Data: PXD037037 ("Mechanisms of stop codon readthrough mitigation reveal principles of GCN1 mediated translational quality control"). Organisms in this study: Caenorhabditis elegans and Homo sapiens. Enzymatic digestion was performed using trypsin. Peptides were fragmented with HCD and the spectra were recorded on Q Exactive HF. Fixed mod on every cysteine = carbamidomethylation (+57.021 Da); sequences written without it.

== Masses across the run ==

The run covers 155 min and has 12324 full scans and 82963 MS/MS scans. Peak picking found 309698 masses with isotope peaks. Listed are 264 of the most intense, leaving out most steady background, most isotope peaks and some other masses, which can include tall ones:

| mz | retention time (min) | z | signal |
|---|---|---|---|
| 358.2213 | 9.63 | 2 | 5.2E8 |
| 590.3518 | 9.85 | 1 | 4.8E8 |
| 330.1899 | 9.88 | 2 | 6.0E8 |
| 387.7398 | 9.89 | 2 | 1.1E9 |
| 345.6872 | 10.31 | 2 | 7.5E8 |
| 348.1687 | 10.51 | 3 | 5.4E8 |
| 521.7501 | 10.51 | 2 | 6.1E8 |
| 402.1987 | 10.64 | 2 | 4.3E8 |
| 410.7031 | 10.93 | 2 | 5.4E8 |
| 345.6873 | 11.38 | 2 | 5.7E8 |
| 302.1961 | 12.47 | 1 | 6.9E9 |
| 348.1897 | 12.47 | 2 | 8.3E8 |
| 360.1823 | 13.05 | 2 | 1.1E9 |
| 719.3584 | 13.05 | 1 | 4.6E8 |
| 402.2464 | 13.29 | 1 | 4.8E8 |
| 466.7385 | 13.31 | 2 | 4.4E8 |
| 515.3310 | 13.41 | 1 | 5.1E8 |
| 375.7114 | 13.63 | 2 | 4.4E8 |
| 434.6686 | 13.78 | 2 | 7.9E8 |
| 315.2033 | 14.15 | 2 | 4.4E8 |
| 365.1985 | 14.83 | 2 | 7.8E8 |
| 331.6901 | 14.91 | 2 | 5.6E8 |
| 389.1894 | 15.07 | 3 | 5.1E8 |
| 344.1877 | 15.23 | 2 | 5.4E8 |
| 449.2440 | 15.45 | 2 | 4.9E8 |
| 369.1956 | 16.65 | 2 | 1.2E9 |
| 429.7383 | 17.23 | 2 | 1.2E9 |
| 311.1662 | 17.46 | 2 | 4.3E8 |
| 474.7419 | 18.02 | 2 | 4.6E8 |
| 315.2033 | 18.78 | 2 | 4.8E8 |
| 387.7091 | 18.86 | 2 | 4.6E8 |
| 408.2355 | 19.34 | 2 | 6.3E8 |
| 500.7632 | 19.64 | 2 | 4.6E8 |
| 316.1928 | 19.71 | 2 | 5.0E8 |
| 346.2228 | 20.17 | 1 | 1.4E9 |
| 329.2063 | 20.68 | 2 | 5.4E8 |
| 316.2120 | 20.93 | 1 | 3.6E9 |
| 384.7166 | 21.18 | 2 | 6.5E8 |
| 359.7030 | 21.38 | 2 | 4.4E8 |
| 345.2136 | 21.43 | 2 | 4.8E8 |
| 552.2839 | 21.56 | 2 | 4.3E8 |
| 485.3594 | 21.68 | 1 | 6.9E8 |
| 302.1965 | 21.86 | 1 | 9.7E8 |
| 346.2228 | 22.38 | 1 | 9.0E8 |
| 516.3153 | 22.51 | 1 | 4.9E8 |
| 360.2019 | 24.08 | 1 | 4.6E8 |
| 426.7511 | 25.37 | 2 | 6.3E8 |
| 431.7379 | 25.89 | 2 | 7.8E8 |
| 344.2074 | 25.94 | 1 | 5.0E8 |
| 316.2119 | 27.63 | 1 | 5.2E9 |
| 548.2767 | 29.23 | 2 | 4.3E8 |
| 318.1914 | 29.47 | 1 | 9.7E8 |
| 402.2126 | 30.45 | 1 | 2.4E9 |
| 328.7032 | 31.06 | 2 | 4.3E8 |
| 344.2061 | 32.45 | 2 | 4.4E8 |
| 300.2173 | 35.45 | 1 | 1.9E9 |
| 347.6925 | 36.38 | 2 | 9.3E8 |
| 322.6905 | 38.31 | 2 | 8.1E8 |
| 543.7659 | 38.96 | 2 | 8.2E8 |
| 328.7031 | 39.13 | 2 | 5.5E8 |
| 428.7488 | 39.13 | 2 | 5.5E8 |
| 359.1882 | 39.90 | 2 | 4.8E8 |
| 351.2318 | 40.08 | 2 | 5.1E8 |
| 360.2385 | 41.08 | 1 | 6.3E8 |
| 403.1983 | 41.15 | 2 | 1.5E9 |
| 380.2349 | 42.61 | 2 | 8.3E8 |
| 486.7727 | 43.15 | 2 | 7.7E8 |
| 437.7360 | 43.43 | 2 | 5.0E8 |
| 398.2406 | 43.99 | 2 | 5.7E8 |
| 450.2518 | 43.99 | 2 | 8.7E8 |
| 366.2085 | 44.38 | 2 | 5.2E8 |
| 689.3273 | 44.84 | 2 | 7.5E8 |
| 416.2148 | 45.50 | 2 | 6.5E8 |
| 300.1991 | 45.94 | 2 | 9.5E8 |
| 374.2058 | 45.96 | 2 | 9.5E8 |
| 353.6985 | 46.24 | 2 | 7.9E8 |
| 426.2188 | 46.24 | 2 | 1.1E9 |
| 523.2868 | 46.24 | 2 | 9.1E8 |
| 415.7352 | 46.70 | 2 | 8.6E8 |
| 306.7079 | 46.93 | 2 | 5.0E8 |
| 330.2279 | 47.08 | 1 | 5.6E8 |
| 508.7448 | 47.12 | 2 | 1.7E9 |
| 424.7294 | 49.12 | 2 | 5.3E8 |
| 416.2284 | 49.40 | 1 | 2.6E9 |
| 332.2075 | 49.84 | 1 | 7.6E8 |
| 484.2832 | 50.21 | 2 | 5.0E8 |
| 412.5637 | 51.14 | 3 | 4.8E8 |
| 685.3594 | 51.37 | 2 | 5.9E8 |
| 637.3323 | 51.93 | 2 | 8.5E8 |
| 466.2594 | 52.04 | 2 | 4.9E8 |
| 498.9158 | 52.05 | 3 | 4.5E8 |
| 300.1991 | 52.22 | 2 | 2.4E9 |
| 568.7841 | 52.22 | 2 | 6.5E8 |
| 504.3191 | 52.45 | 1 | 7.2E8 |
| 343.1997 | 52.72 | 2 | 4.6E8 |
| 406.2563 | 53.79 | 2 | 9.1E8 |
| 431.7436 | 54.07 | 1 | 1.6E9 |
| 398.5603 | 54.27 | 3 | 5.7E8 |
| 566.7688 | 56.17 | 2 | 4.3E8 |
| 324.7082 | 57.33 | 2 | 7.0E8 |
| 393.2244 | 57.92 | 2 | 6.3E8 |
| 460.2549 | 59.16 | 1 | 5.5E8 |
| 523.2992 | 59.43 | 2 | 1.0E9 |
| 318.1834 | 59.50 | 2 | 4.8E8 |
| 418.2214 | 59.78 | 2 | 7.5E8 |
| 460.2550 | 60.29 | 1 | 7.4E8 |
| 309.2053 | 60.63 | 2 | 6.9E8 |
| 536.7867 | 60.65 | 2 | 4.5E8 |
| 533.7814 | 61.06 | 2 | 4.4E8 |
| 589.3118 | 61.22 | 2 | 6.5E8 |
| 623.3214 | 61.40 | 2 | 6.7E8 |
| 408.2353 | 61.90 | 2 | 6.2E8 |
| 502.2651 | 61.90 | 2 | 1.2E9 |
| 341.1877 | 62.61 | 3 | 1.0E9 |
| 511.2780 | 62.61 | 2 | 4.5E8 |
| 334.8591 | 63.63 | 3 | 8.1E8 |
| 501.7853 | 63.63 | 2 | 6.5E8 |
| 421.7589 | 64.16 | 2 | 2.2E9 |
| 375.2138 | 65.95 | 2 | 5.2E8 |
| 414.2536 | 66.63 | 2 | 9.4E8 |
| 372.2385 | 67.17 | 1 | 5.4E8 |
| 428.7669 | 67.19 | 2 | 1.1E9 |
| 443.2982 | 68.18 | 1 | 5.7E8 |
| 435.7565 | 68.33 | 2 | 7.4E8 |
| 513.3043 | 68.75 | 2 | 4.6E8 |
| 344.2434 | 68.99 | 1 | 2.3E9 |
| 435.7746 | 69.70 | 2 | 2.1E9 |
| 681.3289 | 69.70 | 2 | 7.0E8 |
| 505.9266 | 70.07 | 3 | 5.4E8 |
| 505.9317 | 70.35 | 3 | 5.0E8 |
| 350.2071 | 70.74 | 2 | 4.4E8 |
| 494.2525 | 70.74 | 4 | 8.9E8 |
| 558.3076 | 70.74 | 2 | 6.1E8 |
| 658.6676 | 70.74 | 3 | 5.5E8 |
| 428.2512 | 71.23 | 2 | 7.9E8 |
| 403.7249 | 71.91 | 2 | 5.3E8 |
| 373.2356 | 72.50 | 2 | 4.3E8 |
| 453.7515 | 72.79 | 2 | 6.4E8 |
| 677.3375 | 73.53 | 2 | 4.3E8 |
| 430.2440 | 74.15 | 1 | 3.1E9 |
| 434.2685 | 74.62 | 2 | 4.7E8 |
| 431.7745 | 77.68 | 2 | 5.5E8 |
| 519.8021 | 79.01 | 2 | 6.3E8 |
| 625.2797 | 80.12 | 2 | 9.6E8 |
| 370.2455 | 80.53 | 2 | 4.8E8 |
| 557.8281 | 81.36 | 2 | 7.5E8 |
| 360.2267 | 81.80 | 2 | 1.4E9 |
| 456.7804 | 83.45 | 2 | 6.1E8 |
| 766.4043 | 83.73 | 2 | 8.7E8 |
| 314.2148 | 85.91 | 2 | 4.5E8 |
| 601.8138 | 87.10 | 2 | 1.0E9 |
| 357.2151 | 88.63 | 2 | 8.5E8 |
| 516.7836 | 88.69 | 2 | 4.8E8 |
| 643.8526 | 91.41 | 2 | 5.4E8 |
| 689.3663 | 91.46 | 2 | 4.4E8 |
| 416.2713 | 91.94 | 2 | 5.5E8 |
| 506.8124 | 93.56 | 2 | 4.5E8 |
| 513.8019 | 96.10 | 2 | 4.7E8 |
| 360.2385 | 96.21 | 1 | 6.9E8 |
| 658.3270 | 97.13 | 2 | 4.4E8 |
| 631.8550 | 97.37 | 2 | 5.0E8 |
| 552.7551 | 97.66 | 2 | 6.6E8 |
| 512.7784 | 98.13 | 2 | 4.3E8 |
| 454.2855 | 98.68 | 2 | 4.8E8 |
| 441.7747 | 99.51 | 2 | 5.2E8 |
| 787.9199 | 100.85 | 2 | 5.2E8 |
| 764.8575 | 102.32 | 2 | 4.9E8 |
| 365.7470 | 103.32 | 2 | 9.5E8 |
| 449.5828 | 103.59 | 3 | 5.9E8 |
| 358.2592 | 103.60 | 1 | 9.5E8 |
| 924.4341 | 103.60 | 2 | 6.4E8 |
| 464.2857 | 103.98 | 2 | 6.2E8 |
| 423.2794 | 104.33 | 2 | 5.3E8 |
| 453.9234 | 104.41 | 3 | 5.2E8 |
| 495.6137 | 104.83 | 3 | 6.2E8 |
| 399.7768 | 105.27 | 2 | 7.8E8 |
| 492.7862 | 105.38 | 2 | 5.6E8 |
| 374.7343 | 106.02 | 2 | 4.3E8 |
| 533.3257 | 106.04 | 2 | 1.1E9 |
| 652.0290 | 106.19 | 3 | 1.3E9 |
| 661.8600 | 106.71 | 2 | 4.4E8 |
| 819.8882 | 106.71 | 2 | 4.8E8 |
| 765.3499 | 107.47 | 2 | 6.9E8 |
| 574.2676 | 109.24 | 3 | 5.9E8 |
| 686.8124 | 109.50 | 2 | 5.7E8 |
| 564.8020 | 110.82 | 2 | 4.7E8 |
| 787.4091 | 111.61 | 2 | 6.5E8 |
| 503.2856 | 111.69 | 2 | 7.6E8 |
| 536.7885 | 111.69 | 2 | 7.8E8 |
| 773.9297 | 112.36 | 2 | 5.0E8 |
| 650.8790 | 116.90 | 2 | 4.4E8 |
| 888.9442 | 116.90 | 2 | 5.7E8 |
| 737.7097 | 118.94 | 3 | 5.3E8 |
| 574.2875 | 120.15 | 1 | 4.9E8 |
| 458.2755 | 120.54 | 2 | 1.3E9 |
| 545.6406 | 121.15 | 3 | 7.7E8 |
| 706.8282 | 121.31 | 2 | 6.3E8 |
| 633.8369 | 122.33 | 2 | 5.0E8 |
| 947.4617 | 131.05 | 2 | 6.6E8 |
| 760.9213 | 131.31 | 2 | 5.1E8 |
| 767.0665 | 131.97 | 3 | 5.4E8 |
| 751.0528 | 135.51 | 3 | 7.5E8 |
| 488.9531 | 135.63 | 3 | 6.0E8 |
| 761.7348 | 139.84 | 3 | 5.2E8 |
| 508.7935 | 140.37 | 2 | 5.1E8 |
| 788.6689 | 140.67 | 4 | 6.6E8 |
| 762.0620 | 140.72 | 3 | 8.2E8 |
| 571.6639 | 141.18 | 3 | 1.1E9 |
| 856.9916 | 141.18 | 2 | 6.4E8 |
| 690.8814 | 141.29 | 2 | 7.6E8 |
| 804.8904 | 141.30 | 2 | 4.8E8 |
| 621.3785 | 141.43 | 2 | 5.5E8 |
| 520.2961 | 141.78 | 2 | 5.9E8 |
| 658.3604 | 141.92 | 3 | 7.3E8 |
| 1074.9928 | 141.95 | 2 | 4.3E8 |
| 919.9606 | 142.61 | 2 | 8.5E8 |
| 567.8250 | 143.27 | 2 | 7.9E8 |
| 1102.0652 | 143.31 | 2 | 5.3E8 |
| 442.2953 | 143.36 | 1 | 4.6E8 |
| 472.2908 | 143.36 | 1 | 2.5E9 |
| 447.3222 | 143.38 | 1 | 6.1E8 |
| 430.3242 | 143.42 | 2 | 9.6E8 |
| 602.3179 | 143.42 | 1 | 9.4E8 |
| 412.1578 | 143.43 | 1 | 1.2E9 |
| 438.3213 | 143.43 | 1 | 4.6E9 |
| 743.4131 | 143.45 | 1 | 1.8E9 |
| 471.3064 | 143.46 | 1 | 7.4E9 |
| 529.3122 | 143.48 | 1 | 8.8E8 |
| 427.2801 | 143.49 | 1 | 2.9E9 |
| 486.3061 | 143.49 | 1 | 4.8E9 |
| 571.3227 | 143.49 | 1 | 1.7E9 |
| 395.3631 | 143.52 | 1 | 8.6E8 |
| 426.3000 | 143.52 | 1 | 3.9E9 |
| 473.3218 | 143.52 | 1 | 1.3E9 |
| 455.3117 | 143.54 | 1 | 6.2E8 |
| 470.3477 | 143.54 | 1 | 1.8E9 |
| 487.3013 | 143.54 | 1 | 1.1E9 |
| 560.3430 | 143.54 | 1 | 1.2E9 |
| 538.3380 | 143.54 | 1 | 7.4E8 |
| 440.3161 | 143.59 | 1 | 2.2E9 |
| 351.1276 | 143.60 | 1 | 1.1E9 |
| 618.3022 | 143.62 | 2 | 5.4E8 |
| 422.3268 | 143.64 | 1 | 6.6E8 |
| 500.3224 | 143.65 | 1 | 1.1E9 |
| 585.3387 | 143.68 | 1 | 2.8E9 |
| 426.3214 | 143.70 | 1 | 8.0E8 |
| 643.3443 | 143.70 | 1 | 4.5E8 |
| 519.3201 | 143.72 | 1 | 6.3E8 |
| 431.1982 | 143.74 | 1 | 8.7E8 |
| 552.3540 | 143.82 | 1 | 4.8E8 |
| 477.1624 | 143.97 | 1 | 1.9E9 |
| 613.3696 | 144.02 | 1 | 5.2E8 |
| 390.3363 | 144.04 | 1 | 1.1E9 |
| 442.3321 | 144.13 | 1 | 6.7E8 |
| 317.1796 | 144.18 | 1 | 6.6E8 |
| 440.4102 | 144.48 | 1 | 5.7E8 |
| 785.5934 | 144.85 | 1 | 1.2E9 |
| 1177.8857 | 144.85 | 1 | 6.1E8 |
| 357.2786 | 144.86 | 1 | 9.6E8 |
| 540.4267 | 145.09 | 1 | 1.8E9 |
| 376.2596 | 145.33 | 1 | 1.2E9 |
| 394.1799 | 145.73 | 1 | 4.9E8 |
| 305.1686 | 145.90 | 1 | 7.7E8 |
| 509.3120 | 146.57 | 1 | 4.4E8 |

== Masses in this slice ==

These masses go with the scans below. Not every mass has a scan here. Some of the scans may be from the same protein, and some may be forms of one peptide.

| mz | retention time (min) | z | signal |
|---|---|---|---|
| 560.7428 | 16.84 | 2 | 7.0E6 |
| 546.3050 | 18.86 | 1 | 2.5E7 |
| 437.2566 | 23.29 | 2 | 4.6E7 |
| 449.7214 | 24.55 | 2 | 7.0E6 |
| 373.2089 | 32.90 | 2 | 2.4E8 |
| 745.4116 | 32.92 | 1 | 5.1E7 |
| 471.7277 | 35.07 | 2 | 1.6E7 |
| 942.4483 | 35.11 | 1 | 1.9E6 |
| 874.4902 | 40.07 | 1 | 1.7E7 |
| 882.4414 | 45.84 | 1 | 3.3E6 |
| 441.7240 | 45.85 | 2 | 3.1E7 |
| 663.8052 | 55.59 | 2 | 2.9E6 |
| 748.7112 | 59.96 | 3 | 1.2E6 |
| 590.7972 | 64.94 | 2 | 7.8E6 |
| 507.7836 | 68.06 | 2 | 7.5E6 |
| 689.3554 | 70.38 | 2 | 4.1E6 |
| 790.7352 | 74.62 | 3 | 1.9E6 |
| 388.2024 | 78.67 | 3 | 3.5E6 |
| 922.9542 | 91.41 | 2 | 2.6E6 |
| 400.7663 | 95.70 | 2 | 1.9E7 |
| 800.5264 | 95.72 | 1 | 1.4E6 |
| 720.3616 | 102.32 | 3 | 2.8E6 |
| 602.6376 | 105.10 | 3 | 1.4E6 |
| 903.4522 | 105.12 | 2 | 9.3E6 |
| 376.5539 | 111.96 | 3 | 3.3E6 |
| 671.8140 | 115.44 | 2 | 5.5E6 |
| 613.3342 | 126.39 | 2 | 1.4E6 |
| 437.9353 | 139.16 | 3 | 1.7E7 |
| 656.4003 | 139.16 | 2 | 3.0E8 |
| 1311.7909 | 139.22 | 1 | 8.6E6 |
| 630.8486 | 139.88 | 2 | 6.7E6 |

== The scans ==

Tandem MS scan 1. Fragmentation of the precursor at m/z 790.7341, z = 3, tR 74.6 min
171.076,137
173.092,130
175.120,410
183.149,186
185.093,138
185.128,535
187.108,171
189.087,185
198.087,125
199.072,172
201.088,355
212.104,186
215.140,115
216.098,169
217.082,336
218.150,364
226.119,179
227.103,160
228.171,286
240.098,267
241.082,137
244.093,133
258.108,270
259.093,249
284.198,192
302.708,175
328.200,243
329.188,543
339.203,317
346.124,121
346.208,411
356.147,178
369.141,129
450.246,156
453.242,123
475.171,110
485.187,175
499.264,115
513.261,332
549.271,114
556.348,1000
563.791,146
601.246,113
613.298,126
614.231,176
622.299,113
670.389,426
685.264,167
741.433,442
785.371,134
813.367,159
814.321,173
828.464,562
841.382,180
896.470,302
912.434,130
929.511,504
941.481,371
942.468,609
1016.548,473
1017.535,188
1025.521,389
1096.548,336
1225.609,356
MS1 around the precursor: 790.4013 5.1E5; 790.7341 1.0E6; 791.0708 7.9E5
Sequence: LAVKPEEEEAEQSTSANPIQAK with an M+1 precursor (0.99)
From: SGF29 C-terminal domain-containing protein (CELE_T22B7.4, Q23039)
Interpreted peaks: int. ST-H2O 171.08 | int. EA-CO 173.09 | b2 185.13 | int. ST 189.09 | int. QS-H2O 198.09 | int. EA 201.09 | int. NP 212.10 | int. QS 216.10 | y2 218.15 | int. PE 227.10 | int. VK 228.17 | int. EQ-H2O 240.10 | int. EE-H2O 241.08 | int. EQ 258.11 | int. EE 259.09 | b3 284.20 | y3-H2O 328.20 | y3-NH3 329.19 | int. PIQ 339.20 | y3 346.21 | int. PEE 356.15 | int. PEEE 485.19 | b9²⁺ 513.26 | y5 556.35 | y11-H2O²⁺ 563.79 | b11²⁺ 613.30 | int. PEEEE 614.23 | y6 670.39 | int. PEEEEA 685.26 | y7 741.43 | y8 828.46 | b8 896.47 | y9 929.51 | y10 1016.55 | b9 1025.52 | b10 1096.55 | b11 1225.61

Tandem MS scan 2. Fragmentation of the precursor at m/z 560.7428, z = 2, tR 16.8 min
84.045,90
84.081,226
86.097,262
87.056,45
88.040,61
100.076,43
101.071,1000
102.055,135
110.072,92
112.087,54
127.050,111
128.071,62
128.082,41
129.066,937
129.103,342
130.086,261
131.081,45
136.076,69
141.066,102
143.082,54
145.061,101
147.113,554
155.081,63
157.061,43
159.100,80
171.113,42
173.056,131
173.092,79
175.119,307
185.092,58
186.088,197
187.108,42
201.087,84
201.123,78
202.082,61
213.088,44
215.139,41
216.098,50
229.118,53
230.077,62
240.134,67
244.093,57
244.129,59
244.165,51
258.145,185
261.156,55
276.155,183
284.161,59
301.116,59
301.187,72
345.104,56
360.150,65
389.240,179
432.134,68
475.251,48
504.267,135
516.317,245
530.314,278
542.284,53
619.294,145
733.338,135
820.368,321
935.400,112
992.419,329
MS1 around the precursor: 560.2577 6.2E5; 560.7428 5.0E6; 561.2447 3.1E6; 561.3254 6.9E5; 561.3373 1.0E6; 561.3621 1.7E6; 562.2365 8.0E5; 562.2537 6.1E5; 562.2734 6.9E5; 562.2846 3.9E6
Sequence: GAGDSNDDLEK (0.99)
From: Sodium/potassium-transporting ATPase subunit beta-1 (nkb-1, Q93235)
Interpreted peaks: immonium E-H2O 84.05 | immonium K-NH3 84.08 | immonium L/I 86.10 | immonium N 87.06 | immonium D 88.04 | a2 101.07 | immonium E 102.06 | b2 129.07 | y1-H2O 129.10 | y1-NH3 130.09 | int. GD-CO 145.06 | y1 147.11 | int. GD 173.06 | b3 186.09 | int. DL-CO 201.12 | int. SN 202.08 | int. DL 229.12 | int. ND 230.08 | int. AGD 244.09 | y2-H2O 258.15 | y2 276.16 | b4 301.12 | int. NDD 345.10 | y3 389.24 | int. DSND 432.13 | y4 504.27 | y5 619.29 | y6 733.34 | y7 820.37 | y8 935.40 | y9 992.42

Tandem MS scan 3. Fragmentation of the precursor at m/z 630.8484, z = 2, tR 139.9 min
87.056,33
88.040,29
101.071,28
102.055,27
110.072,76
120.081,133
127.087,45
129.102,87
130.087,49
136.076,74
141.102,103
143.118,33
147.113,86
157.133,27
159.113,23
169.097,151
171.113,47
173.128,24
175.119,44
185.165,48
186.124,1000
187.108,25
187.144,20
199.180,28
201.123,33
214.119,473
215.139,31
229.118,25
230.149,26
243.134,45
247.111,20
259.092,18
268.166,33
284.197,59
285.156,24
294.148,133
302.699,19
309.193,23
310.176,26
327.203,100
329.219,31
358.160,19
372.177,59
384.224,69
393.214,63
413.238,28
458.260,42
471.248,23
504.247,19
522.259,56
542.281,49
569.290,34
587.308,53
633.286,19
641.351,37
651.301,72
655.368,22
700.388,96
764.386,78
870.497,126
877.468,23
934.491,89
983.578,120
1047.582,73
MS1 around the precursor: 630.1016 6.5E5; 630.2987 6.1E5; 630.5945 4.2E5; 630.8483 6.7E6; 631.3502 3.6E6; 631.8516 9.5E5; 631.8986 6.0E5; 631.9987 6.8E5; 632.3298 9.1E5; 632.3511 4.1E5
Sequence: NVLGIIEEVM[+15.9949]K (0.99)
From: Heterogeneous nuclear ribonucleoprotein K homolog (hrpk-1, P91277)
Interpreted peaks: a1 87.06 | immonium E 102.06 | y1-H2O 129.10 | y1-NH3 130.09 | int. LG-CO 143.12 | y1 147.11 | int. LG 171.11 | a2 186.12 | int. EV-CO 201.12 | b2 214.12 | int. IE-CO 215.14 | int. EV 229.12 | y2-CH4SO 230.15 | int. IE 243.13 | int. VM[+15.9949] 247.11 | int. EE 259.09 | int. LGI 284.20 | y2 294.15 | b3-H2O 309.19 | b3-NH3 310.18 | b3 327.20 | y3-CH4SO 329.22 | int. EEV 358.16 | int. IEE 372.18 | b4 384.22 | y3 393.21 | int. GIIE 413.24 | y4-CH4SO 458.26 | int. IEEV 471.25 | y4-H2O 504.25 | y4 522.26 | y5-CH4SO 587.31 | y5-H2O 633.29 | y5 651.30 | y6-CH4SO 700.39 | y6 764.39 | y8-CH4SO 870.50 | y7 877.47 | y8 934.49 | y9-CH4SO 983.58 | y9 1047.58

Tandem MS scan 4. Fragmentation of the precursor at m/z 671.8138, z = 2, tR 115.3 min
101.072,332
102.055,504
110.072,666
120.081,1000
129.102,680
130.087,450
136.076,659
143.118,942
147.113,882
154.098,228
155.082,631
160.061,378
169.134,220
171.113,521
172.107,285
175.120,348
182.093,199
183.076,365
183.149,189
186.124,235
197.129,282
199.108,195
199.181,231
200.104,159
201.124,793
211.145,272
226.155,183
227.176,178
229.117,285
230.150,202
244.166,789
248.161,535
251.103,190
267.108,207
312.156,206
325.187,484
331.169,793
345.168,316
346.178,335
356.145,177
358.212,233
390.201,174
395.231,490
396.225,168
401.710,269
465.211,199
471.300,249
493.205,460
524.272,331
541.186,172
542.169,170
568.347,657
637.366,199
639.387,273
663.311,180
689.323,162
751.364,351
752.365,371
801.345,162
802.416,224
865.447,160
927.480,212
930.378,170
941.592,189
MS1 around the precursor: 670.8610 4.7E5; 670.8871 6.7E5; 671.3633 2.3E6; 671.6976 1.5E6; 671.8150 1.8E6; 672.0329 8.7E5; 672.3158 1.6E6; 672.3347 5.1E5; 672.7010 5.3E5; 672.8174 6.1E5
Sequence: QAEDDFLEFTK (0.99)
From: Putative syntaxin-2 (syx-2, Q20574)
Interpreted peaks: a1 101.07 | immonium E 102.06 | immonium F 120.08 | y1-H2O 129.10 | y1-NH3 130.09 | y1 147.11 | a2 172.11 | b2-H2O 182.09 | b2-NH3 183.08 | b2 200.10 | y2-H2O 230.15 | y2 248.16 | int. FLE 390.20 | y3 395.23 | y4 524.27 | b5-H2O 541.19 | b5-NH3 542.17 | b7-H2O 801.35 | b8-H2O 930.38

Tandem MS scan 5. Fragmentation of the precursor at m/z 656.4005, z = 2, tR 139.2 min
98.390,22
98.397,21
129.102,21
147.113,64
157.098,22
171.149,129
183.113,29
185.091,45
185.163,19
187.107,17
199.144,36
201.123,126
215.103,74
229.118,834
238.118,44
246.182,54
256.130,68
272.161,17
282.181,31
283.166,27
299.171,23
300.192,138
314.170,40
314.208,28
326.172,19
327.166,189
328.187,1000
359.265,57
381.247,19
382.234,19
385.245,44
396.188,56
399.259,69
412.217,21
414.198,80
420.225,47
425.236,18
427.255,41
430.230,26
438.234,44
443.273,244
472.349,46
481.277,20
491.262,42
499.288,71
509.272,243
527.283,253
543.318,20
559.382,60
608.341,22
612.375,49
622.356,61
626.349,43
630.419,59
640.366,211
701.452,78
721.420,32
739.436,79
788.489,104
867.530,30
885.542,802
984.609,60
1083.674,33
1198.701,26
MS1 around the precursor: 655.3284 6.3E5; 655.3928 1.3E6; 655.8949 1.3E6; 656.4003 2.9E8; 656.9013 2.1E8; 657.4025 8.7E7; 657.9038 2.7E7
Sequence: IDVVPSAASLIVK (0.99)
From: Large ribosomal subunit protein uL11 (rpl-12, P61866)
Interpreted peaks: y1-H2O 129.10 | y1 147.11 | int. PS-CO 157.10 | int. VV-CO 171.15 | int. PS 185.09 | int. DV-CO 187.11 | int. VV 199.14 | a2 201.12 | int. DV 215.10 | b2 229.12 | int. PSA-H2O 238.12 | y2 246.18 | int. PSA 256.13 | int. ASL 272.16 | a3 300.19 | int. DVV 314.17 | int. SLI 314.21 | int. PSAA 327.17 | b3 328.19 | y3 359.27 | int. ASLI 385.25 | a4 399.26 | int. PSAAS 414.20 | b4 427.26 | y9²⁺ 443.27 | y4 472.35 | int. PSAASL 527.28 | y5 559.38 | y6 630.42 | y7 701.45 | y8 788.49 | y9-H2O 867.53 | y9 885.54 | y10 984.61 | y11 1083.67 | y12 1198.70

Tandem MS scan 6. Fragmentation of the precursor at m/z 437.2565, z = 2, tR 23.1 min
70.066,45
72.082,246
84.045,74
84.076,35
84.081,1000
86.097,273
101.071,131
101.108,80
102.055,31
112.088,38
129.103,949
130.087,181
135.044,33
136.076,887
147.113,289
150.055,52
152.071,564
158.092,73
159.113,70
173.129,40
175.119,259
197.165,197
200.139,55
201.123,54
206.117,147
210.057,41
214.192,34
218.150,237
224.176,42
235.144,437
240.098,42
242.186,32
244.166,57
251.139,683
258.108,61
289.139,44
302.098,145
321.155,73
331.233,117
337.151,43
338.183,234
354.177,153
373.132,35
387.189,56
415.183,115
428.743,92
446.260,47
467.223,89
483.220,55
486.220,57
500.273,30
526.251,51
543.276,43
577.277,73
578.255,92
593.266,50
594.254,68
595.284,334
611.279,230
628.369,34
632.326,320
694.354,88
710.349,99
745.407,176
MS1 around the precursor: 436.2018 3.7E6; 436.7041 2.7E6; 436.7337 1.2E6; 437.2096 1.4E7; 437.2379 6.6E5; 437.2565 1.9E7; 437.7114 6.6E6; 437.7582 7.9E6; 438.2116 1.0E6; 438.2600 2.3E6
Sequence: KIGEDIAK (0.99)
From: Large ribosomal subunit protein uL11 (rpl-12, P61866)
Interpreted peaks: immonium E-H2O 84.05 | immonium K-NH3 84.08 | immonium L/I 86.10 | a1 101.11 | immonium E 102.06 | y1-H2O 129.10 | y1-NH3 130.09 | y1 147.11 | y2-H2O 200.14 | y2-NH3 201.12 | b4-NH3²⁺ 206.12 | a2 214.19 | y2 218.15 | b2-H2O 224.18 | b2 242.19 | int. GED 302.10 | y3 331.23 | int. IGED 415.18 | p-NH3²⁺ 428.74 | y4 446.26 | b5-NH3 526.25 | b5 543.28 | y6 632.33 | y7 745.41

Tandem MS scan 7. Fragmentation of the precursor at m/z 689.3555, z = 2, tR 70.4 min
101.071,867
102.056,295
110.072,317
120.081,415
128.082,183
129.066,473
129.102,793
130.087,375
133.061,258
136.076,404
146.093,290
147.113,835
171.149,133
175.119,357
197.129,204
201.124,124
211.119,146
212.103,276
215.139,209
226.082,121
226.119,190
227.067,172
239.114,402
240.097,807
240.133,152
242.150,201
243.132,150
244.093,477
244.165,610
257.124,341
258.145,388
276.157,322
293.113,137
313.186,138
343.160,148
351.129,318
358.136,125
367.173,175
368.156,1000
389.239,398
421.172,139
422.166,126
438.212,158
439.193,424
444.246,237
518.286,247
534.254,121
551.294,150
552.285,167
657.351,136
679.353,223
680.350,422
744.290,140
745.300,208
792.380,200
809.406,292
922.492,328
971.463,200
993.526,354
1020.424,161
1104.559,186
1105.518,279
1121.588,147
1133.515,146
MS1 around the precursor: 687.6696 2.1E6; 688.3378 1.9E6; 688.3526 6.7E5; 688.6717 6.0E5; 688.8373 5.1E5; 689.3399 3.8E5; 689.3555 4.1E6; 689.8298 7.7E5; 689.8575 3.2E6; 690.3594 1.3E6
Sequence: unassigned

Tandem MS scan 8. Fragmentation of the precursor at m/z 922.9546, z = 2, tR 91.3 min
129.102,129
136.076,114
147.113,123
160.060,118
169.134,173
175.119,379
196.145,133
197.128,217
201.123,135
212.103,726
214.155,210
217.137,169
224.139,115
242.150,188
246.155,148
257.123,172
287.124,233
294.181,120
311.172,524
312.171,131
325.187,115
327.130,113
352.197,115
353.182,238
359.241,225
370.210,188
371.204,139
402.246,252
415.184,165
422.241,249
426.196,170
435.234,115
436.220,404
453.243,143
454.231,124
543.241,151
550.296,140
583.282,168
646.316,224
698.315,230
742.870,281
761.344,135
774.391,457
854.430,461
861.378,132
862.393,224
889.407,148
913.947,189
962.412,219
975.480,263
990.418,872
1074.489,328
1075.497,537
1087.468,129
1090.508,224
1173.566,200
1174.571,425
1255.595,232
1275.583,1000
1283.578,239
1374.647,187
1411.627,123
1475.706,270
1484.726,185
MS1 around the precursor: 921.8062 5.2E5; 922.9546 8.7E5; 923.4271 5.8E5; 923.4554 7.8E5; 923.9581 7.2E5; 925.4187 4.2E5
Sequence: QLQTVGQDLTDEDINR (0.99)
From: Putative syntaxin-2 (syx-2, Q20574)
Interpreted peaks: y1 175.12 | a2 214.16 | b2-H2O 224.14 | b2 242.15 | b3-H2O 352.20 | b3-NH3 353.18 | b3 370.21 | y3 402.25 | b4-H2O 453.24 | b4-NH3 454.23 | y5 646.32 | y6 761.34 | y7 862.39 | p-H2O²⁺ 913.95 | y8 975.48 | y9 1090.51 | y11 1275.58 | y12 1374.65 | y13 1475.71

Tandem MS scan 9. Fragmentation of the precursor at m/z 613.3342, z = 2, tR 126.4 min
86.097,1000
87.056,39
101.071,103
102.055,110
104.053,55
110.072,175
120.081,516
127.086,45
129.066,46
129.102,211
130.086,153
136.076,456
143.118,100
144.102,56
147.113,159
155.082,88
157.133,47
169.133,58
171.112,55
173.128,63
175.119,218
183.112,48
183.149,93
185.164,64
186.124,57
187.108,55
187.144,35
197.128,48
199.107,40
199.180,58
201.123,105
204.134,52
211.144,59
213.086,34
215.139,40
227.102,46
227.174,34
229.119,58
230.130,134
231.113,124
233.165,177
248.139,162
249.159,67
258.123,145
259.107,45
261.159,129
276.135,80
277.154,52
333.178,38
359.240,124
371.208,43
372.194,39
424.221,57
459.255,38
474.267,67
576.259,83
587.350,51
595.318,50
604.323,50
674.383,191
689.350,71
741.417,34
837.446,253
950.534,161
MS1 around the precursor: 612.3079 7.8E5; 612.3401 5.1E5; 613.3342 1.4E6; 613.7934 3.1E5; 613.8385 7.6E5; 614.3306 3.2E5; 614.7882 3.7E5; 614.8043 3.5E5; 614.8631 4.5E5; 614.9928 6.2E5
Sequence: QFIYSIDLAR (0.99)
From: GDP-L-fucose synthase (ger-1, G5EER4)
Interpreted peaks: immonium L/I 86.10 | a1 101.07 | immonium F 120.08 | immonium Y 136.08 | int. SI-CO 173.13 | y1 175.12 | int. SI-H2O 183.11 | int. SI 201.12 | int. ID 229.12 | a2 248.14 | int. IY-CO 249.16 | b2-H2O 258.12 | b2-NH3 259.11 | b2 276.14 | int. IY 277.15 | y3 359.24 | b3-H2O 371.21 | b3-NH3 372.19 | y4 474.27 | y5 587.35 | p-H2O²⁺ 604.32 | y6 674.38 | y7 837.45 | y8 950.53
Apparently also in the isolation window: FLYLLGADEGK, 2+, precursor 613.33. Ions: y1 147.11 | y2 204.13 | b2 261.16 | y3 333.18 | b3 424.22 | y6 576.26 | y7 689.35

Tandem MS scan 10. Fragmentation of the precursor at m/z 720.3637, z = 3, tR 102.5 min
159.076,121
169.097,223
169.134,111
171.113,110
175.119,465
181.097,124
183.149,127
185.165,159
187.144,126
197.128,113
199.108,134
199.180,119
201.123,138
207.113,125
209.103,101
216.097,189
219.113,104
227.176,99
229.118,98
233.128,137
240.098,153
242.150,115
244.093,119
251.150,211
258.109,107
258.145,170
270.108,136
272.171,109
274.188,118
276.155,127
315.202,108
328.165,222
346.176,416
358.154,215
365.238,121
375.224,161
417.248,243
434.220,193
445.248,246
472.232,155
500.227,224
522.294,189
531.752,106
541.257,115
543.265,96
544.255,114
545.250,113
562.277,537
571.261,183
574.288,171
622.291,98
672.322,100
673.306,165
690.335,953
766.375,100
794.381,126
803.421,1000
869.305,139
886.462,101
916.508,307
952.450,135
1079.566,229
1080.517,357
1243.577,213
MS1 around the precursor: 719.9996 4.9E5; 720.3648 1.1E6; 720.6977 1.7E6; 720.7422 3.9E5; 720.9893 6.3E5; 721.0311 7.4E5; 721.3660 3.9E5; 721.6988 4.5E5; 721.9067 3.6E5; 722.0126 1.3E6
Sequence: GTEQQIHSAQYLLQQCVR (0.99)
From: Heterogeneous nuclear ribonucleoprotein K homolog (hrpk-1, P91277)
Interpreted peaks: b2 159.08 | y1 175.12 | int. LL-CO 199.18 | y3-NH3²⁺ 209.10 | int. LL 227.18 | int. EQ-H2O 240.10 | int. QI 242.15 | int. IH 251.15 | int. EQ 258.11 | b3-H2O 270.11 | y2 274.19 | y3 434.22 | b10-H2O²⁺ 531.75 | y4-NH3 545.25 | y4 562.28 | b11²⁺ 622.29 | y5-NH3 673.31 | y5 690.34 | b7 794.38 | y6 803.42 | y7 916.51 | b9 952.45 | y8 1079.57 | b10 1080.52 | b11 1243.58

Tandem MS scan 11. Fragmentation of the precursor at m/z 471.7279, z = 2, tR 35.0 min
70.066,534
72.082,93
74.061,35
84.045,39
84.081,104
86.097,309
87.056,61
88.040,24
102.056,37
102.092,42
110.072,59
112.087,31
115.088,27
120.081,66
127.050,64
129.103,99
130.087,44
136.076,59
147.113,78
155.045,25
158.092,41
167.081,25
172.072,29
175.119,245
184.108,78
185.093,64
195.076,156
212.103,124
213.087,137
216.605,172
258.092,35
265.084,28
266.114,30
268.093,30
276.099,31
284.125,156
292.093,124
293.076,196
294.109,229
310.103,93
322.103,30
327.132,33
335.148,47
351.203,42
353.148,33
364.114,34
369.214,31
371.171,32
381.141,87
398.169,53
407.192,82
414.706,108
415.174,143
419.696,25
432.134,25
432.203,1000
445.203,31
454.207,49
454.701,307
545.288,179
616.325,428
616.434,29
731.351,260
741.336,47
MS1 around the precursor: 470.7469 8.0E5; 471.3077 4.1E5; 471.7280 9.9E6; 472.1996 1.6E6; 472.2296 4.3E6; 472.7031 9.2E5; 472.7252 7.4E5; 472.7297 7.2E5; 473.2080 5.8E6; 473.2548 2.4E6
Sequence: NPDALPCR (0.99)
From: Sodium/potassium-transporting ATPase subunit beta-1 (nkb-1, Q93235)
Interpreted peaks: immonium P 70.07 | immonium L/I 86.10 | a1 87.06 | immonium D 88.04 | immonium R-NH3 112.09 | y1-NH3 158.09 | y1 175.12 | a2 184.11 | int. PD-CO 185.09 | b2-NH3 195.08 | b2 212.10 | int. PD 213.09 | int. PC 258.09 | int. PDA 284.13 | b3-NH3 310.10 | b3 327.13 | y2 335.15 | b4-NH3 381.14 | b4 398.17 | y7²⁺ 414.71 | y3-NH3 415.17 | y3 432.20 | y4 545.29 | y5 616.33 | y6 731.35

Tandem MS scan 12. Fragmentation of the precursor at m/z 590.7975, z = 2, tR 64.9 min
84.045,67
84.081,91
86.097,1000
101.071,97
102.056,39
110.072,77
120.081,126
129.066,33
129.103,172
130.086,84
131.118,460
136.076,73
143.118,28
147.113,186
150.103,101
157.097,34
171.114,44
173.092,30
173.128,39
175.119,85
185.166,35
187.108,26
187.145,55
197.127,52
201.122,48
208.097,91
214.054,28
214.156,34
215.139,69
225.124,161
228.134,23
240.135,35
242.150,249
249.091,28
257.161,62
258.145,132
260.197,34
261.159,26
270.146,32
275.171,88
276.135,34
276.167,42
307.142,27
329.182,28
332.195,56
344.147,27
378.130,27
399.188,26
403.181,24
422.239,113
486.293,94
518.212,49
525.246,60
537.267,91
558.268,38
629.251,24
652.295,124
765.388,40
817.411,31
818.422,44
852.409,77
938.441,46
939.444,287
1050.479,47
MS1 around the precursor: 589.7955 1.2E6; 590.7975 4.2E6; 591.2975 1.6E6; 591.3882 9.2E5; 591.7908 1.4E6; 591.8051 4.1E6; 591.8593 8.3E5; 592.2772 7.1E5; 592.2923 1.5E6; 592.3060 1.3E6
Sequence: LQSSIDDFQK (0.99)
From: Glucose-6-phosphate 1-dehydrogenase (gspd-1, Q27464)
Interpreted peaks: immonium Q-NH3 84.05 | immonium K-NH3 84.08 | immonium L/I 86.10 | immonium Q 101.07 | immonium F 120.08 | y1-H2O 129.10 | y1-NH3 130.09 | y1 147.11 | int. SI-CO 173.13 | int. SI 201.12 | a2 214.16 | b2-NH3 225.12 | b2 242.15 | y2-H2O 257.16 | y2-NH3 258.15 | y2 275.17 | int. FQ 276.14 | b3 329.18 | int. IDD 344.15 | int. DDF 378.13 | b4-NH3 399.19 | int. SSID 403.18 | y3 422.24 | y9-H2O²⁺ 525.25 | y4 537.27 | y5 652.30 | y7 852.41 | y8 939.44 | y9-NH3 1050.48

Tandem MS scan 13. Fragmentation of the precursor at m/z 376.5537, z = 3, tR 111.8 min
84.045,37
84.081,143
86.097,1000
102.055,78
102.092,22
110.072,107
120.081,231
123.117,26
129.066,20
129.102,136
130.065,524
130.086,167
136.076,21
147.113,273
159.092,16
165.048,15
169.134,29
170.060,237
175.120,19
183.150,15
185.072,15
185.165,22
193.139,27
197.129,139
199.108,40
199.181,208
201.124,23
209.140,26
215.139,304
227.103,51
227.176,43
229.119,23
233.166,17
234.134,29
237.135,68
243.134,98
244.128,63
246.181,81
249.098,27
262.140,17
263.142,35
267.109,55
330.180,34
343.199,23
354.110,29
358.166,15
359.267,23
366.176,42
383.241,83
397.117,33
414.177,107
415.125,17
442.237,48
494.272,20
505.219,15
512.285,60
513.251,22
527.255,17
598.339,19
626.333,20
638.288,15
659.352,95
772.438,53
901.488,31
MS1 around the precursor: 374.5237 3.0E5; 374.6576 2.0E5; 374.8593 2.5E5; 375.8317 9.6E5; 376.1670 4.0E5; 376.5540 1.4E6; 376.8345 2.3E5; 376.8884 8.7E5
Sequence: LLELFEHVK (0.99)
From: Protein unc-33 (unc-33, Q01630)
Interpreted peaks: immonium E-H2O 84.05 | immonium K-NH3 84.08 | immonium L/I 86.10 | immonium E 102.06 | immonium H 110.07 | immonium F 120.08 | y1-H2O 129.10 | y1-NH3 130.09 | y1 147.11 | a2 199.18 | int. HV-CO 209.14 | int. LE-CO 215.14 | b2 227.18 | int. HV 237.14 | int. LE 243.13 | y2 246.18 | int. EH-H2O 249.10 | int. EH 267.11 | y5²⁺ 330.18 | int. EHV 366.18 | y3 383.24 | int. FEH 414.18 | y7-H2O²⁺ 442.24 | y4-H2O 494.27 | y4 512.29 | y5 659.35 | y6 772.44

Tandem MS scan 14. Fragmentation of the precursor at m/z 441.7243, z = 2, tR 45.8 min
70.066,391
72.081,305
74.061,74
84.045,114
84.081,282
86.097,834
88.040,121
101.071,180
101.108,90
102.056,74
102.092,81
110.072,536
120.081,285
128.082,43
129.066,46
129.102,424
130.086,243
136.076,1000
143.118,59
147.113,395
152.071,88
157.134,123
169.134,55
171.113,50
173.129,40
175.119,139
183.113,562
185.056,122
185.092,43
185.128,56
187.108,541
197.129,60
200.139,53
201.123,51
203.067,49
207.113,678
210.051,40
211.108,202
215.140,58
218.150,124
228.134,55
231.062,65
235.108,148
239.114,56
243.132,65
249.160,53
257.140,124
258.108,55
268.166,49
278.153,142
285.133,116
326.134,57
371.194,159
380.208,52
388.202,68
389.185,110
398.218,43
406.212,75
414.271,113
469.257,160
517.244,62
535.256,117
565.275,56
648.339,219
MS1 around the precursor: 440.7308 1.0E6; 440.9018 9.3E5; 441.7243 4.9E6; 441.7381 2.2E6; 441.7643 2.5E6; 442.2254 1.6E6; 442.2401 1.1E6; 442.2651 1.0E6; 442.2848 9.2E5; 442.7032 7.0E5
Sequence: AYLEQMK (0.99)
From: Sodium/potassium-transporting ATPase subunit beta-1 (nkb-1, Q93235)
Interpreted peaks: immonium E-H2O 84.05 | immonium K-NH3 84.08 | immonium L/I 86.10 | immonium Q 101.07 | immonium K 101.11 | immonium E 102.06 | y1-H2O 129.10 | y1-NH3 130.09 | immonium Y 136.08 | y1 147.11 | a2 207.11 | b2 235.11 | y2 278.15 | int. LEQ 371.19 | y3-H2O 388.20 | y3-NH3 389.19 | y3 406.21 | y4-H2O 517.24 | y4 535.26 | y5 648.34

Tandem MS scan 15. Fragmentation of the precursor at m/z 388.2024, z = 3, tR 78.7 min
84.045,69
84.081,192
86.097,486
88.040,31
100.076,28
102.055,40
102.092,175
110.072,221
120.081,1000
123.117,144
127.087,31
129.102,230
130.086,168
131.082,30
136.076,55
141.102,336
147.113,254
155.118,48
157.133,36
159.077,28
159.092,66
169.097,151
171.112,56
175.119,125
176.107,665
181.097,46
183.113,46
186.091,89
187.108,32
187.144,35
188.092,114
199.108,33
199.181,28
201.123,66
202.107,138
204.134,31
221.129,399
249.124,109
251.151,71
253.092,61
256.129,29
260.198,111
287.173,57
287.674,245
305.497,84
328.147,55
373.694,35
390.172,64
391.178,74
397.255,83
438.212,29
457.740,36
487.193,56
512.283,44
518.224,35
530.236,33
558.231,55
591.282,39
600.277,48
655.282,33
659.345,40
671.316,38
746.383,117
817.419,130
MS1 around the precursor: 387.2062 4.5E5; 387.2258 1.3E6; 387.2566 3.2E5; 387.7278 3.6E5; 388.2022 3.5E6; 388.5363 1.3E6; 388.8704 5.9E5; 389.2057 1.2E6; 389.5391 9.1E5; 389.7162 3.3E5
Sequence: FTPASFDHLK (0.99)
From: ATP-dependent DNA helicase II subunit 2 (cku-80, Q21829)
Interpreted peaks: immonium K-NH3 84.08 | immonium L/I 86.10 | immonium D 88.04 | immonium H 110.07 | immonium F 120.08 | y1-H2O 129.10 | y1-NH3 130.09 | int. AS-CO 131.08 | int. PA-CO 141.10 | y1 147.11 | int. AS 159.08 | int. PA 169.10 | int. TP-CO 171.11 | int. TP-H2O 181.10 | int. TP 199.11 | a2 221.13 | b2 249.12 | int. HL 251.15 | int. DH 253.09 | int. PAS 256.13 | y2 260.20 | y8³⁺ 305.50 | y6²⁺ 373.69 | y3 397.26 | y8²⁺ 457.74 | int. SFDH 487.19 | y4 512.28 | int. PASFD 518.22 | int. PASFDH 655.28 | y5 659.35 | y6 746.38 | y7 817.42

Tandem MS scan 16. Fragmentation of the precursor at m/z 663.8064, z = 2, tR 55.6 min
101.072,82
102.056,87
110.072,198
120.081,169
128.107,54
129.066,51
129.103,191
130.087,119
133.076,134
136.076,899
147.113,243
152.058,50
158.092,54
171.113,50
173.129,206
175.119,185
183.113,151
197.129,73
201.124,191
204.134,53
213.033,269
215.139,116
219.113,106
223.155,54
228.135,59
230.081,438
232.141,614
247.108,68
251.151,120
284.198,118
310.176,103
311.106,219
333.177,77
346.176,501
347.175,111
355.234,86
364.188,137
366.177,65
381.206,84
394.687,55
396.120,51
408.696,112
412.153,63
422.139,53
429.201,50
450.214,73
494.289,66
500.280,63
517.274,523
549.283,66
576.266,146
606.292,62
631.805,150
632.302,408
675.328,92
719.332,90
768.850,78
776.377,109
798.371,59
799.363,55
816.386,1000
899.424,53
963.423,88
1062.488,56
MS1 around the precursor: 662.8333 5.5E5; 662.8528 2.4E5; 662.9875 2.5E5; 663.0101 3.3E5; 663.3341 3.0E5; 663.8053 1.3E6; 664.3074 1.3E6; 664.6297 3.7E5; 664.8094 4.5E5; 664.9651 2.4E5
Sequence: VTYM[+15.9949]PSN[+0.9840]GIDGR (0.99)
From: Sodium/potassium-transporting ATPase subunit beta-1 (nkb-1, Q93235)
Interpreted peaks: immonium Y 136.08 | y1-NH3 158.09 | int. GI 171.11 | a2 173.13 | y1 175.12 | b2-H2O 183.11 | b2 201.12 | y2 232.14 | int. YM[+15.9949] 311.11 | b3-H2O 346.18 | b3 364.19 | y8²⁺ 408.70 | int. TYM[+15.9949] 412.15 | y5 517.27 | p-CH4SO²⁺ 631.81 | y6 632.30 | y7 719.33 | y8-H2O 798.37 | y8-NH3 799.36 | y8 816.39 | y9-CH4SO 899.42 | y9 963.42 | y10-CH4SO 1062.49

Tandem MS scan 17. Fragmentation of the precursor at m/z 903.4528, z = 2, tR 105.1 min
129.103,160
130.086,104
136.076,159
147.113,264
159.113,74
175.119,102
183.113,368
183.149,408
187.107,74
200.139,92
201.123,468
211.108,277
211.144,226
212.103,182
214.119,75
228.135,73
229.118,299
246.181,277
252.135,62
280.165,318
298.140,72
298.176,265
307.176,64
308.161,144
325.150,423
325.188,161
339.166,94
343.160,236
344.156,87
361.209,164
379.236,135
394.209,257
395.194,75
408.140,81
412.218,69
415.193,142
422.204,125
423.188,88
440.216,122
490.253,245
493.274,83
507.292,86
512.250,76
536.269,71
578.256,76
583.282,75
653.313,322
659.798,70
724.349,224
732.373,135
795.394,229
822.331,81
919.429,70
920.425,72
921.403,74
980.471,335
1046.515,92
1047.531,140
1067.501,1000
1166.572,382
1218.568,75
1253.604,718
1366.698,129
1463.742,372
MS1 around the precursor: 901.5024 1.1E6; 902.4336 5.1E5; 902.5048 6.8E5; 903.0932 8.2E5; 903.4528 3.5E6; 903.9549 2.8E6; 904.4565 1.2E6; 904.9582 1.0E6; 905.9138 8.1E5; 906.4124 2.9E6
Sequence: EVNPLSVSGQAAYEDVK (0.99)
From: Putative syntaxin-2 (syx-2, Q20574)
Interpreted peaks: y1-H2O 129.10 | y1-NH3 130.09 | immonium Y 136.08 | y1 147.11 | int. SV-CO 159.11 | int. PL-CO 183.15 | int. SV 187.11 | a2 201.12 | b2-H2O 211.11 | int. PL 211.14 | int. NP 212.10 | int. VN 214.12 | b2 229.12 | y2 246.18 | int. PLS-H2O 280.17 | int. PLS 298.18 | b3-H2O 325.15 | int. NPL 325.19 | b3 343.16 | int. SGQA 344.16 | y3 361.21 | int. YED 408.14 | a4 412.22 | b4-H2O 422.20 | b4-NH3 423.19 | b4 440.22 | y4 490.25 | b5-NH3 536.27 | y5 653.31 | y6 724.35 | y14²⁺ 732.37 | y7 795.39 | y9 980.47 | y10 1067.50 | y11 1166.57 | y12 1253.60 | y13 1366.70 | y14 1463.74

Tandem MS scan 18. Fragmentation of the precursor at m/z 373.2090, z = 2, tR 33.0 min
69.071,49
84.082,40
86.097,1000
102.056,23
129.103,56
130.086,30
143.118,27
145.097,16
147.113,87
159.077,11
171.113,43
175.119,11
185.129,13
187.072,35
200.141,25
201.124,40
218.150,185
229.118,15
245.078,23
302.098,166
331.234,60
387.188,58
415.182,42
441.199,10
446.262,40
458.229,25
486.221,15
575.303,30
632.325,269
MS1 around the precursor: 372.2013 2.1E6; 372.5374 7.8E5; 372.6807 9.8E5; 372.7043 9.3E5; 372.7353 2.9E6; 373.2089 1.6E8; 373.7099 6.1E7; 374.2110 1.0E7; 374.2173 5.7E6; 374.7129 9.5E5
Compared with scan 6, this peptide measures about 128.10 Da lighter. Recurring here: that scan's y1, y2, y3, y4 and y6. Moved by the same mass: scan 6's b5 to 415.18 (b4 here).
Sequence: IGEDIAK (0.95)
From: Large ribosomal subunit protein uL11 (rpl-12, P61866)
Interpreted peaks: immonium K-NH3 84.08 | immonium L/I 86.10 | immonium E 102.06 | y1-H2O 129.10 | y1-NH3 130.09 | a2 143.12 | y1 147.11 | int. GE-CO 159.08 | b2 171.11 | int. IA 185.13 | int. GE 187.07 | y2-H2O 200.14 | y2-NH3 201.12 | y2 218.15 | int. DI 229.12 | int. ED 245.08 | int. GED 302.10 | y3 331.23 | a4 387.19 | b4 415.18 | y4 446.26 | y5 575.30 | y6 632.33

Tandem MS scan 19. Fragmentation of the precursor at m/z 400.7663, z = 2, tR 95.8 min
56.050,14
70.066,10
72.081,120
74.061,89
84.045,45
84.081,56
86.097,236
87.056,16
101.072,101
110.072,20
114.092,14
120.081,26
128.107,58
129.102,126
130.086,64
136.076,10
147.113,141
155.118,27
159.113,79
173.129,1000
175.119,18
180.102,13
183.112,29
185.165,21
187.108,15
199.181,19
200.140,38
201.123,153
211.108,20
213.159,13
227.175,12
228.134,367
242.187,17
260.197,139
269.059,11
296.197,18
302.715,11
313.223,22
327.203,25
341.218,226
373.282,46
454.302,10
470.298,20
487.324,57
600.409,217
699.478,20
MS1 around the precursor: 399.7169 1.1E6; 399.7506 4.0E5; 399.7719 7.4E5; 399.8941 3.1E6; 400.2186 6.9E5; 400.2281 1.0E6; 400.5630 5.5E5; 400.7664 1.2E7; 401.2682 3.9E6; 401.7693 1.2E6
Sequence: TVLNILK (0.99)
From: Heterogeneous nuclear ribonucleoprotein K homolog (hrpk-1, P91277)
Interpreted peaks: immonium V 72.08 | a1 74.06 | immonium K-NH3 84.08 | immonium L/I 86.10 | immonium N 87.06 | y1-H2O 129.10 | y1-NH3 130.09 | y1 147.11 | a2 173.13 | b2-H2O 183.11 | int. VL-CO 185.17 | int. IL-CO 199.18 | int. LN-CO 200.14 | b2 201.12 | int. VL 213.16 | int. IL 227.18 | int. LN 228.13 | y2-H2O 242.19 | y2 260.20 | b3-H2O 296.20 | int. VLN 327.20 | int. LNI 341.22 | y3 373.28 | int. LNIL 454.30 | y4-NH3 470.30 | y4 487.32 | y5 600.41 | y6 699.48

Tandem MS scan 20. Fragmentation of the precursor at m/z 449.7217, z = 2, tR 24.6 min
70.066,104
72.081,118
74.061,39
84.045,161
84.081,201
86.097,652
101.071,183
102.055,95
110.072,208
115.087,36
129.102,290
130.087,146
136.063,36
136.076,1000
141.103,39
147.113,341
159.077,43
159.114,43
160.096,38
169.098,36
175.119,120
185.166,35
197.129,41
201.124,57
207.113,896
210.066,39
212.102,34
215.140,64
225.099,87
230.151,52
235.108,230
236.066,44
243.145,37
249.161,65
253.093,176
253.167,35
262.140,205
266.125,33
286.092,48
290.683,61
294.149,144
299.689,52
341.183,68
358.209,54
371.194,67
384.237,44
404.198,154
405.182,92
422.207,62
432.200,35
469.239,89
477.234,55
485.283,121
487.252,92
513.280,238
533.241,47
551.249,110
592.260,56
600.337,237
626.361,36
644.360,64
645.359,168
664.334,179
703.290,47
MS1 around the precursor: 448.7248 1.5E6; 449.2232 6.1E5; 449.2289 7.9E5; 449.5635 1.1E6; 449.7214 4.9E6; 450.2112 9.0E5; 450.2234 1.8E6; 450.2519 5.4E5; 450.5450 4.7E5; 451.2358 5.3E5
Compared with scan 14, the neutral mass is about 15.99 Da heavier. Shared peaks include that scan's b2 and y1. Moved by the same mass: that scan's y2 to 294.15, y3 to 422.21, y4 to 551.25, y5 to 664.33.
Sequence: AYLEQM[+15.9949]K (0.99)
From: Sodium/potassium-transporting ATPase subunit beta-1 (nkb-1, Q93235)
Interpreted peaks: immonium E-H2O 84.05 | immonium K-NH3 84.08 | immonium L/I 86.10 | immonium Q 101.07 | immonium E 102.06 | y1-H2O 129.10 | y1-NH3 130.09 | immonium Y 136.08 | y1 147.11 | a2 207.11 | y2-CH4SO 230.15 | b2 235.11 | y2 294.15 | y3-CH4SO 358.21 | int. LEQ 371.19 | y3-H2O 404.20 | y3-NH3 405.18 | y3 422.21 | b4 477.23 | y4-CH4SO 487.25 | y4-H2O 533.24 | y4 551.25 | y5-CH4SO 600.34 | y5 664.33

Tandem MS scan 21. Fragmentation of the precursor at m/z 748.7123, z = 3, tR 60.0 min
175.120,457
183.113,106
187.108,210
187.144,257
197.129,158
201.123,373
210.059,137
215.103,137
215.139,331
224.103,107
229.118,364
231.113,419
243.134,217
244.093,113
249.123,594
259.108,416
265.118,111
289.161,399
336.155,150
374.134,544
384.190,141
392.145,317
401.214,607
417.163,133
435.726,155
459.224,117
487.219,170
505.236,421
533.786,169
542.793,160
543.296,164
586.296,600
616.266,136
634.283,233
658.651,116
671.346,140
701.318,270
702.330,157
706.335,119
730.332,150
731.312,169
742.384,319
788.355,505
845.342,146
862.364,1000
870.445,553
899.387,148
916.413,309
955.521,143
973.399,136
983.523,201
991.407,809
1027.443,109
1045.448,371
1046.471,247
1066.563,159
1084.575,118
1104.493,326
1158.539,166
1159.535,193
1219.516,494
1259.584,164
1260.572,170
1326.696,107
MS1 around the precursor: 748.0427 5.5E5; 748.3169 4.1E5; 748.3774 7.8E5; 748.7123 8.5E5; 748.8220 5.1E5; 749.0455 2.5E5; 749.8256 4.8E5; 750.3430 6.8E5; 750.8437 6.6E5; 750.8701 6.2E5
Sequence: IRQESGAQITLEQSN[+0.9840]GQPER with an M+2 precursor (0.90)
From: Heterogeneous nuclear ribonucleoprotein K homolog (hrpk-1, P91277)
Interpreted peaks: y1 175.12 | y3-NH3 384.19 | y3 401.21 | b8²⁺ 435.73 | b10-H2O²⁺ 533.79 | b10²⁺ 542.79 | b10²⁺ 13C 543.30 | y5 586.30 | b6 671.35 | y6 701.32 | b7 742.38 | y7 788.36 | b8 870.45 | y8-NH3 899.39 | y8 916.41 | b9 983.52 | y9-H2O 1027.44 | y9 1045.45 | b10-H2O 1066.56 | b10 1084.58 | y10 1158.54 | y10 13C 1159.54 | y11 1259.58 | b12 1326.70

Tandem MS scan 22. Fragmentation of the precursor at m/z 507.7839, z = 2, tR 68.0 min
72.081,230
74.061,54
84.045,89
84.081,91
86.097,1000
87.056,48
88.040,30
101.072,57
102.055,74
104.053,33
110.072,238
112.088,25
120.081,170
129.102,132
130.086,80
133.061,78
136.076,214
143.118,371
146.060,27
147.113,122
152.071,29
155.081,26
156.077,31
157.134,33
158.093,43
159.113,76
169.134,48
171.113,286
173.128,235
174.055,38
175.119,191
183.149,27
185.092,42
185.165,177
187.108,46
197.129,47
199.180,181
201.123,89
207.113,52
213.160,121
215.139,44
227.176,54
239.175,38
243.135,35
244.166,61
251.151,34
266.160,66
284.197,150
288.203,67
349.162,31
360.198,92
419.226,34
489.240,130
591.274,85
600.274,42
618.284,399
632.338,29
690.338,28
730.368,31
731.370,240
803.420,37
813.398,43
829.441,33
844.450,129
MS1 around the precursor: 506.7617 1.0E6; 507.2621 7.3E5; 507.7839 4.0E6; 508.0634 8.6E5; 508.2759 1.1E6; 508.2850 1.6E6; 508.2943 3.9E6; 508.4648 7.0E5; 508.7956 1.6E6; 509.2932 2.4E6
Sequence: GILIEEANR (0.99)
From: Uncharacterized protein T19C3.5 (T19C3.5, Q10011)
Interpreted peaks: immonium E-H2O 84.05 | immonium L/I 86.10 | immonium N 87.06 | immonium E 102.06 | immonium R-NH3 112.09 | a2 143.12 | y1-NH3 158.09 | b2 171.11 | y1 175.12 | int. IL-CO 199.18 | int. IE-CO 215.14 | int. IL 227.18 | int. IE 243.14 | b3 284.20 | y3 360.20 | y4 489.24 | y5-H2O 600.27 | y5 618.28 | y6 731.37 | y7 844.45

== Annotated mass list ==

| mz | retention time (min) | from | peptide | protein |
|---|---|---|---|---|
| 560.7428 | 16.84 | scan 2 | GAGDSNDDLEK | nkb-1 |
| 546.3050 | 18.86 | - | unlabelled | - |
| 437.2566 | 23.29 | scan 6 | KIGEDIAK | rpl-12 |
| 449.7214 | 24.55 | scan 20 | AYLEQM[+15.9949]K | nkb-1 |
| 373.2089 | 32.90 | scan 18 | IGEDIAK | rpl-12 |
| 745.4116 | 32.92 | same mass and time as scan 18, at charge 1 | IGEDIAK | rpl-12 |
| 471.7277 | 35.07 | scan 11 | NPDALPCR | nkb-1 |
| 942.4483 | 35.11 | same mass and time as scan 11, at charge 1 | NPDALPCR | nkb-1 |
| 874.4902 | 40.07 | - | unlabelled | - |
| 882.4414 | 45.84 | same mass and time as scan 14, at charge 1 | AYLEQMK | nkb-1 |
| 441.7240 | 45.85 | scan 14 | AYLEQMK | nkb-1 |
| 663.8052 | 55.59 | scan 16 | VTYM[+15.9949]PSN[+0.9840]GIDGR | nkb-1 |
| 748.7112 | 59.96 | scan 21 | IRQESGAQITLEQSN[+0.9840]GQPER with an M+2 precursor | hrpk-1 |
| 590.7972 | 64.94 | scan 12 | LQSSIDDFQK | gspd-1 |
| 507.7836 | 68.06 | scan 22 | GILIEEANR | T19C3.5 |
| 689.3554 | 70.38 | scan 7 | unlabelled | - |
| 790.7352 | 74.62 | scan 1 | LAVKPEEEEAEQSTSANPIQAK with an M+1 precursor | SGF29 C-terminal domain-containing protein (Q23039) |
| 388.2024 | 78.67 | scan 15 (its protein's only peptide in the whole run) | FTPASFDHLK | cku-80 (rests on one peptide) |
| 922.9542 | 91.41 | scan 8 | QLQTVGQDLTDEDINR | syx-2 |
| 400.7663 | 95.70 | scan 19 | TVLNILK | hrpk-1 |
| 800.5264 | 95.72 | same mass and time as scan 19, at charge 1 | TVLNILK | hrpk-1 |
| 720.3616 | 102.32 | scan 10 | GTEQQIHSAQYLLQQCVR | hrpk-1 |
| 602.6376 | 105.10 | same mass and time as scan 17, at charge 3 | EVNPLSVSGQAAYEDVK | syx-2 |
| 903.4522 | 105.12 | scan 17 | EVNPLSVSGQAAYEDVK | syx-2 |
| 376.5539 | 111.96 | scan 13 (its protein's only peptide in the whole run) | LLELFEHVK | unc-33 (rests on one peptide) |
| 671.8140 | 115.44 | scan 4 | QAEDDFLEFTK | syx-2 |
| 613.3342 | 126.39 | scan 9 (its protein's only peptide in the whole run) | QFIYSIDLAR | ger-1 (rests on one peptide) |
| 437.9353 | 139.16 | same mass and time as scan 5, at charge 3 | IDVVPSAASLIVK | rpl-12 |
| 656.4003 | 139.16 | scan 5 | IDVVPSAASLIVK | rpl-12 |
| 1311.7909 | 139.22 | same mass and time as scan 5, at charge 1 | IDVVPSAASLIVK | rpl-12 |
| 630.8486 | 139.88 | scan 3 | NVLGIIEEVM[+15.9949]K | hrpk-1 |

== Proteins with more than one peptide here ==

- Scans 2, 11, 14, 16 and 20: 4 peptides of Sodium/potassium-transporting ATPase subunit beta-1 (nkb-1, Q93235). These scans cover residues 125-131, 148-166 and 242-253 of its 320 residues.
- Scans 3, 10, 19 and 21: 4 peptides of Heterogeneous nuclear ribonucleoprotein K homolog (hrpk-1, P91277). These scans cover residues 103-109, 181-191, 342-361 and 367-384 of its 397 residues.
- Scans 4, 8 and 17: 3 peptides of Putative syntaxin-2 (syx-2, Q20574). These scans cover residues 95-105, 152-167 and 181-197 of its 299 residues.
- Scans 5, 6 and 18: 3 peptides of Large ribosomal subunit protein uL11 (rpl-12, P61866). These scans cover residues 41-48 and 71-83 of its 165 residues.